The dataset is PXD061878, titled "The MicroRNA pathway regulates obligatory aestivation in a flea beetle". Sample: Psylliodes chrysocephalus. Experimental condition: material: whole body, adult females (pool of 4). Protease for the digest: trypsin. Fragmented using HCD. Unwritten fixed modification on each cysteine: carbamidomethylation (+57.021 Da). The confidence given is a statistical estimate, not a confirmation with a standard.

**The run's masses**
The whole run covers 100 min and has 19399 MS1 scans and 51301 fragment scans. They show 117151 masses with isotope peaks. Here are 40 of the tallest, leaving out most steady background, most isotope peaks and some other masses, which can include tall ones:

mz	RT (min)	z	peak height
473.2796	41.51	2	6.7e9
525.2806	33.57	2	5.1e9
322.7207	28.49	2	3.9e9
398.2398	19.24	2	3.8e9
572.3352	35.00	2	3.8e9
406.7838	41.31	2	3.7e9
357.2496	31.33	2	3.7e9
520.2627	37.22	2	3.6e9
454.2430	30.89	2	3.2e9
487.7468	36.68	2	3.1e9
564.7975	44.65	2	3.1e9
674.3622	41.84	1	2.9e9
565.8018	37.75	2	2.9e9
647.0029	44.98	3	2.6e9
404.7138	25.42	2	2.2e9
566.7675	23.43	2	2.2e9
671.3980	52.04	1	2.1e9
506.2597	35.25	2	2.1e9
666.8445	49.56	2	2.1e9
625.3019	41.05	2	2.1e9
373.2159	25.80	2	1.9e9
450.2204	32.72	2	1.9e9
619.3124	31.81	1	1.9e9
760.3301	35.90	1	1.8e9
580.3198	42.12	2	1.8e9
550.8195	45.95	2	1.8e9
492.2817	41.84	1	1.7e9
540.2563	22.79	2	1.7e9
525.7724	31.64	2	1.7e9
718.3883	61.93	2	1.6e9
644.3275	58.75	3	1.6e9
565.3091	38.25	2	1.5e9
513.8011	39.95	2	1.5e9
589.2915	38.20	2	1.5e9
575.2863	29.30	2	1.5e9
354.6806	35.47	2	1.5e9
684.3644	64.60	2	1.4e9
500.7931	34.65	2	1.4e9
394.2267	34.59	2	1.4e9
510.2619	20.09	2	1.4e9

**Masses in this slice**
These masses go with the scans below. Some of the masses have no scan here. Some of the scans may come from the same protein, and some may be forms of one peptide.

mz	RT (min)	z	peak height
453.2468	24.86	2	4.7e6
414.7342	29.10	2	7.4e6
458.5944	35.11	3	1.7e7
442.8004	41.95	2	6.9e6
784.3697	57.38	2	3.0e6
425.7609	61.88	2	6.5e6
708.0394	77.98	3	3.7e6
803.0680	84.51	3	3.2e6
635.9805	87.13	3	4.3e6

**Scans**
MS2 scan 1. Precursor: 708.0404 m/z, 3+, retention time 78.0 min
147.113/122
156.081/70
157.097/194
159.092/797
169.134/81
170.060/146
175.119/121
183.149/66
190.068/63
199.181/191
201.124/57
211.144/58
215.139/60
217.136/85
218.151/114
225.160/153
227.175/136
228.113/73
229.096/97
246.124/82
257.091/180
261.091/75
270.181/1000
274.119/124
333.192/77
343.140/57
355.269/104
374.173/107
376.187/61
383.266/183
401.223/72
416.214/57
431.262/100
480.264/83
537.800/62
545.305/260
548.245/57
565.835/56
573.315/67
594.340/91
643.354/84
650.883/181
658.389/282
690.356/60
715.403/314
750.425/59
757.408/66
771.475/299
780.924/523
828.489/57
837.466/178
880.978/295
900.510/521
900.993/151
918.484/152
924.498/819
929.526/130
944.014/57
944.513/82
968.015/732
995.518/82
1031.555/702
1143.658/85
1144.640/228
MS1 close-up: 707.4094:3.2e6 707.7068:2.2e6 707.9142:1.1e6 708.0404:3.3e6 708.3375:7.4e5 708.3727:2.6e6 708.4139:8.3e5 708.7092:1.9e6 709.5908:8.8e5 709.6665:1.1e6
Matches: {"WSSSLMELLRPTFPGMLR as its M+1 isotope": "99%"}
Peaks accounted for:
| m/z | ion |
|---|---|
| 159.092 | imm(W) |
| 175.119 | y_1 |
| 246.124 | a_2 |
| 274.119 | b_2 |
| 343.140 | b_3-H2O |
| 374.173 | internal-LME |
| 537.800 | y_9^2 |
| 573.315 | y_5 |
| 594.340 | y_10^2 |
| 650.883 | y_11^2 |
| 715.403 | y_12^2 |
| 780.924 | y_13^2 |
| 837.466 | y_14^2 |
| 880.978 | y_15^2 |
| 918.484 | y_8 |
| 924.498 | y_16^2 |
| 968.015 | y_17^2 |

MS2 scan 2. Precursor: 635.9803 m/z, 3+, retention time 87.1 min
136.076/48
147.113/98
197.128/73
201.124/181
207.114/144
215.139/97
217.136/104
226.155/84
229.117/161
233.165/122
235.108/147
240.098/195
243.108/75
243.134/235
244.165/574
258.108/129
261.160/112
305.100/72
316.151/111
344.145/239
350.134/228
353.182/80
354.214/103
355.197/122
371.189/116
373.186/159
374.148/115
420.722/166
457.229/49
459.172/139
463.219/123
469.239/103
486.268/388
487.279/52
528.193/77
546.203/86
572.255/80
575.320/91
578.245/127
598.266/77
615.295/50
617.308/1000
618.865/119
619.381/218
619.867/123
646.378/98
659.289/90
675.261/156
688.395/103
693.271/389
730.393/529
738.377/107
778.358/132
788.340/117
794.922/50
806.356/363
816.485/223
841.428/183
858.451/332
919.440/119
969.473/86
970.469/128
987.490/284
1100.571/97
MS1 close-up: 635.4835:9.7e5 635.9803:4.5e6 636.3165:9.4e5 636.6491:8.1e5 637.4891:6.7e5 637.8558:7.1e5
Matches: {"FSDLDDILEQIMNQPK": "99%"}
Peaks accounted for:
| m/z | ion |
|---|---|
| 147.113 | y_1 |
| 201.124 | internal-DL-CO |
| 207.114 | a_2 |
| 215.139 | internal-LE-CO |
| 226.155 | y_2-H2O |
| 229.117 | internal-DL |
| 235.108 | b_2 |
| 240.098 | internal-EQ-H2O |
| 243.108 | internal-NQ |
| 243.134 | internal-LE |
| 244.165 | y_2 |
| 258.108 | internal-EQ |
| 316.151 | internal-SDL |
| 344.145 | internal-DLD |
| 350.134 | b_3 |
| 354.214 | y_3-H2O |
| 355.197 | y_3-NH3 |
| 374.148 | internal-MNQ |
| 457.229 | internal-LDDI |
| 459.172 | internal-DLDD |
| 463.219 | b_4 |
| 469.239 | y_4-NH3 |
| 486.268 | y_4 |
| 578.245 | b_5 |
| 617.308 | y_5 |
| 675.261 | b_6-H2O |
| 693.271 | b_6 |
| 730.393 | y_6 |
| 778.358 | a_7 |
| 788.340 | b_7-H2O |
| 806.356 | b_7 |
| 841.428 | y_7-NH3 |
| 858.451 | y_7 |
| 919.440 | b_8 |
| 969.473 | y_8-H2O |
| 970.469 | y_8-NH3 |
| 987.490 | y_8 |
| 1100.571 | y_9 |

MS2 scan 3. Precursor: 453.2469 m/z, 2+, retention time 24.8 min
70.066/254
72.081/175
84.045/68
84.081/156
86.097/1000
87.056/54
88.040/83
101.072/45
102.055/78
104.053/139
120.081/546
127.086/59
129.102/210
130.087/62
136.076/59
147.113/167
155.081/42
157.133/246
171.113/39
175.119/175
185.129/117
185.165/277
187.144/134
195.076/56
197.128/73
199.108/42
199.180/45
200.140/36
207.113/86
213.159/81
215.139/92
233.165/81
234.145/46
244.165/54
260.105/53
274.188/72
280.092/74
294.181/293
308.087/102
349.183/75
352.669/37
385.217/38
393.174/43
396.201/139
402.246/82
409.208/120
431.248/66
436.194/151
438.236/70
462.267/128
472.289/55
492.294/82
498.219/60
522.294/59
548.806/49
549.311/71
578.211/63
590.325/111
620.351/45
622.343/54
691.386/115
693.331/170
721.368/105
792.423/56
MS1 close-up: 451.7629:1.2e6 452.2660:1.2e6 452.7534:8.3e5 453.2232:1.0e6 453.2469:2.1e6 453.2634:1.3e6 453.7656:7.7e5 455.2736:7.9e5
Matches: {"ALMQLSSR": "99%"}
Peaks accounted for:
| m/z | ion |
|---|---|
| 84.045 | imm(Q-NH3) |
| 86.097 | imm(L/I) |
| 101.072 | imm(Q) |
| 104.053 | imm(M) |
| 157.133 | a_2 |
| 175.119 | y_1 |
| 185.129 | b_2 |
| 349.183 | y_3 |
| 462.267 | y_4 |
| 590.325 | y_5 |
| 721.368 | y_6 |

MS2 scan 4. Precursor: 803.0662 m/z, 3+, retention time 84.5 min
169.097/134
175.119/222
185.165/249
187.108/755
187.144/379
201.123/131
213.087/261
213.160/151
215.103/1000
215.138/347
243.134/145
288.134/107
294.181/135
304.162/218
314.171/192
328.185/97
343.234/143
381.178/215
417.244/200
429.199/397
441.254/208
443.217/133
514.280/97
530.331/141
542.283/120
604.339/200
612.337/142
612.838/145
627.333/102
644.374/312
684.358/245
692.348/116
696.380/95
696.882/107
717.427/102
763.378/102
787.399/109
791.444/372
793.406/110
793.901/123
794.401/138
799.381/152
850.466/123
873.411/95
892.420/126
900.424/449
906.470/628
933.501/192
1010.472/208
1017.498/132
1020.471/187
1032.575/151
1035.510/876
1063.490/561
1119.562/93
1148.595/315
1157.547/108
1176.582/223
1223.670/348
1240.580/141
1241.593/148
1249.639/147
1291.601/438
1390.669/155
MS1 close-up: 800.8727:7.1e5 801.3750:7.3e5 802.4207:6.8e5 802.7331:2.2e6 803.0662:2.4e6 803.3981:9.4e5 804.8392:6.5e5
Matches: {"VLGPLDDNEGFTLEDFNLLER as its M+1 isotope": "99%"}
Peaks accounted for:
| m/z | ion |
|---|---|
| 175.119 | y_1 |
| 185.165 | a_2 |
| 213.160 | b_2 |
| 304.162 | y_2 |
| 417.244 | y_3 |
| 530.331 | y_4 |
| 644.374 | y_5 |
| 791.444 | y_6 |
| 906.470 | y_7 |
| 1010.472 | b_10 |
| 1017.498 | y_8-H2O |
| 1020.471 | y_17^2 |
| 1035.510 | y_8 |
| 1148.595 | y_9 |
| 1157.547 | b_11 |
| 1240.580 | b_12-H2O |
| 1241.593 | b_12-H2O+i |
| 1249.639 | y_10 |

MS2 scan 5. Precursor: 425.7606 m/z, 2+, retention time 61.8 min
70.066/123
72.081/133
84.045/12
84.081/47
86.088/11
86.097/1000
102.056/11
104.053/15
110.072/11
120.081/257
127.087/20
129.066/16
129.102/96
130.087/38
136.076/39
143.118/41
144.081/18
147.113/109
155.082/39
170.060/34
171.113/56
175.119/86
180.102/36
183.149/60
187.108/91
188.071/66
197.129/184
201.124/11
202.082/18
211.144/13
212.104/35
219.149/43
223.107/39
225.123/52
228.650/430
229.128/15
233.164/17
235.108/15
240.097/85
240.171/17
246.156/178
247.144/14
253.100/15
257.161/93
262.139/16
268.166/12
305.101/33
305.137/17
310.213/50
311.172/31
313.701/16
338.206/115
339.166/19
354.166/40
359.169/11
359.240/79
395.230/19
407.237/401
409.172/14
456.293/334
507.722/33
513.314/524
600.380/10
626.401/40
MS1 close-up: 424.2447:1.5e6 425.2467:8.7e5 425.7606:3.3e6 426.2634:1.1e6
Matches: {"(-17.03)-QLLGPIAR": "99%"}
Peaks accounted for:
| m/z | ion |
|---|---|
| 70.066 | imm(P) |
| 84.045 | a_1 |
| 86.097 | imm(L/I) |
| 127.087 | internal-GP-CO |
| 143.118 | internal-LG-CO |
| 155.082 | internal-GP |
| 171.113 | internal-LG |
| 175.119 | y_1 |
| 183.149 | internal-PI-CO |
| 197.129 | a_2 |
| 211.144 | internal-PI |
| 225.123 | b_2 |
| 228.650 | y_4^2 |
| 229.128 | y_2-NH3 |
| 246.156 | y_2 |
| 257.161 | y_5^2 |
| 268.166 | internal-LGP |
| 310.213 | a_3 |
| 313.701 | y_6^2 |
| 338.206 | b_3 |
| 359.240 | y_3 |
| 395.230 | b_4 |
| 456.293 | y_4 |
| 513.314 | y_5 |
| 626.401 | y_6 |

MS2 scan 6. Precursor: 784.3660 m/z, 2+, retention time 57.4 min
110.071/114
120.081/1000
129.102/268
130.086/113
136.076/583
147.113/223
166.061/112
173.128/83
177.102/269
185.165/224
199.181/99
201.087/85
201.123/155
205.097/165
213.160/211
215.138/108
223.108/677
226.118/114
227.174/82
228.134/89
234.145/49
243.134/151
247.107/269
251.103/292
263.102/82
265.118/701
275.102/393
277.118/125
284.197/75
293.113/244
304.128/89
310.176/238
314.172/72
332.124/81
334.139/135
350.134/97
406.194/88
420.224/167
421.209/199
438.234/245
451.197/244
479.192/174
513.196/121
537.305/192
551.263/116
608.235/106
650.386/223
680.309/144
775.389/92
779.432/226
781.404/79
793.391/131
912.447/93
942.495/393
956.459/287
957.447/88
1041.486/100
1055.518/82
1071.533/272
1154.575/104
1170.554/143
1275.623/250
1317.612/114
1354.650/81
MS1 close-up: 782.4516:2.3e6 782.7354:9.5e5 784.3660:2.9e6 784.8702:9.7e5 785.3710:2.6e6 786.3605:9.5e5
Matches: {"EYGFEYELVQYK": "99%"}
Peaks accounted for:
| m/z | ion |
|---|---|
| 120.081 | imm(F) |
| 129.102 | y_1-H2O |
| 130.086 | y_1-NH3 |
| 136.076 | imm(Y) |
| 147.113 | y_1 |
| 177.102 | internal-GF-CO |
| 185.165 | internal-LV-CO |
| 205.097 | internal-GF |
| 213.160 | internal-LV |
| 215.138 | internal-EL-CO |
| 228.134 | internal-VQ |
| 243.134 | internal-EL |
| 265.118 | a_2 |
| 275.102 | b_2-H2O |
| 277.118 | internal-FE |
| 293.113 | b_2 |
| 310.176 | y_2 |
| 332.124 | b_3-H2O |
| 334.139 | internal-GFE |
| 350.134 | b_3 |
| 406.194 | internal-YEL |
| 420.224 | y_3-H2O |
| 421.209 | y_3-NH3 |
| 438.234 | y_3 |
| 479.192 | b_4-H2O |
| 537.305 | y_4 |
| 608.235 | b_5-H2O |
| 650.386 | y_5 |
| 779.432 | y_6 |
| 942.495 | y_7 |
| 1071.533 | y_8 |
| 1275.623 | y_10 |

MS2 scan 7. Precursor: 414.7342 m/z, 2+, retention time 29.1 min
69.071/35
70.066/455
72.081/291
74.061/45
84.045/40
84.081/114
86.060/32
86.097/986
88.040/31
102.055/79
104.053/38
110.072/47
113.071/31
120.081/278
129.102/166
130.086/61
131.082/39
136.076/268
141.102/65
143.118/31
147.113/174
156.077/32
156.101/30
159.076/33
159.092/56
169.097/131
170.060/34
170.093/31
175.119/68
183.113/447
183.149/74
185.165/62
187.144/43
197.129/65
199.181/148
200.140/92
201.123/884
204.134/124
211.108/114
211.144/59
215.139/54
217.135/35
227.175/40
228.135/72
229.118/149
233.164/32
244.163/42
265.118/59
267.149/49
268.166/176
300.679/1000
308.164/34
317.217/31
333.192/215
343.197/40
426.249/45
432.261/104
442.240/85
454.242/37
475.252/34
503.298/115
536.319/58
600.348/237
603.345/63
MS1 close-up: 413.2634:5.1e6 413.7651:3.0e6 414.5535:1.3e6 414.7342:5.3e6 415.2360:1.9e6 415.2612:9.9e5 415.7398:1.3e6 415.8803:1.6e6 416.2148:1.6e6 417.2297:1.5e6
Matches: {"EVPAVWK": "85%"}
Peaks accounted for:
| m/z | ion |
|---|---|
| 70.066 | imm(P) |
| 72.081 | imm(V) |
| 84.045 | imm(E-H2O) |
| 84.081 | imm(K-NH3) |
| 102.055 | a_1 |
| 129.102 | y_1-H2O |
| 130.086 | y_1-NH3 |
| 141.102 | internal-PA-CO |
| 147.113 | y_1 |
| 159.092 | imm(W) |
| 169.097 | internal-PA |
| 197.129 | internal-VP |
| 201.123 | a_2 |
| 211.108 | b_2-H2O |
| 229.118 | b_2 |
| 268.166 | internal-VPA |
| 300.679 | y_5^2 |
| 308.164 | b_3-H2O |
| 333.192 | y_2 |
| 432.261 | y_3 |
| 454.242 | internal-PAVW |
| 503.298 | y_4 |
| 600.348 | y_5 |

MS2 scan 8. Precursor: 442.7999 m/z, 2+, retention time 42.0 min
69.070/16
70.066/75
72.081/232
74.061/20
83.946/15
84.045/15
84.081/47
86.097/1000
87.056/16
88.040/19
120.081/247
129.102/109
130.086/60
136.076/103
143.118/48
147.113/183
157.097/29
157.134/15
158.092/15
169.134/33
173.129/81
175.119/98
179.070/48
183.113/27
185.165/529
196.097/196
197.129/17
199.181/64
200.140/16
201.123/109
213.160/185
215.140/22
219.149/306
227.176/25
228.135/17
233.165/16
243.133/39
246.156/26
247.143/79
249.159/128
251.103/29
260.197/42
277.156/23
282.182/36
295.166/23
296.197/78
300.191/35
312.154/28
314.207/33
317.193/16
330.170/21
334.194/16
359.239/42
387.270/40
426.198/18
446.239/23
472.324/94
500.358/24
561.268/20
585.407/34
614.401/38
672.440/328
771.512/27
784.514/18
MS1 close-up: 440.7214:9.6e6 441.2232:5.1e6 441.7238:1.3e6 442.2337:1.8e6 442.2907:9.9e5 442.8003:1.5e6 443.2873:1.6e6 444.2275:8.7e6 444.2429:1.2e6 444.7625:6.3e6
Matches: {"IVSILIAR": "99%"}
Peaks accounted for:
| m/z | ion |
|---|---|
| 72.081 | imm(V) |
| 86.097 | imm(L/I) |
| 158.092 | y_1-NH3 |
| 173.129 | internal-SI-CO |
| 175.119 | y_1 |
| 183.113 | internal-SI-H2O |
| 185.165 | a_2 |
| 199.181 | internal-IL-CO |
| 201.123 | internal-SI |
| 213.160 | b_2 |
| 227.176 | internal-IL |
| 246.156 | y_2 |
| 282.182 | b_3-H2O |
| 296.197 | internal-SIL-H2O |
| 300.191 | b_3 |
| 314.207 | internal-SIL |
| 359.239 | y_3 |
| 472.324 | y_4 |
| 585.407 | y_5 |
| 672.440 | y_6 |
| 771.512 | y_7 |

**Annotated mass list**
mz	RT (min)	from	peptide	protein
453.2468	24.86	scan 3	ALMQLSSR	UDP-glucose:glycoprotein glucosyltransferase (A0A9P0GAM0)
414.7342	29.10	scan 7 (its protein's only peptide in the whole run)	EVPAVWK	Anamorsin homolog (A0A9P0GDS1) (rests on one peptide)
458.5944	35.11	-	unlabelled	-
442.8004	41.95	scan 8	IVSILIAR	UDP-glucose:glycoprotein glucosyltransferase (A0A9P0GAM0)
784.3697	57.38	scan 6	EYGFEYELVQYK	UDP-glucose:glycoprotein glucosyltransferase (A0A9P0GAM0)
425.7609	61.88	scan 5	(-17.03)-QLLGPIAR	UDP-glucose:glycoprotein glucosyltransferase (A0A9P0GAM0)
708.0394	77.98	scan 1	WSSSLMELLRPTFPGMLR as its M+1 isotope	UDP-glucose:glycoprotein glucosyltransferase (A0A9P0GAM0)
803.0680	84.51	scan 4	VLGPLDDNEGFTLEDFNLLER as its M+1 isotope	UDP-glucose:glycoprotein glucosyltransferase (A0A9P0GAM0)
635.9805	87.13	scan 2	FSDLDDILEQIMNQPK	UDP-glucose:glycoprotein glucosyltransferase (A0A9P0GAM0)

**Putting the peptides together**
- Scans 1, 2, 3, 4, 5, 6 and 8: 7 peptides of UDP-glucose:glycoprotein glucosyltransferase (PSYICH_LOCUS4125, A0A9P0GAM0). These scans cover residues 456-473, 653-668, 700-707, 860-880, 912-919, 1016-1023 and 1265-1276 of its 1510 residues.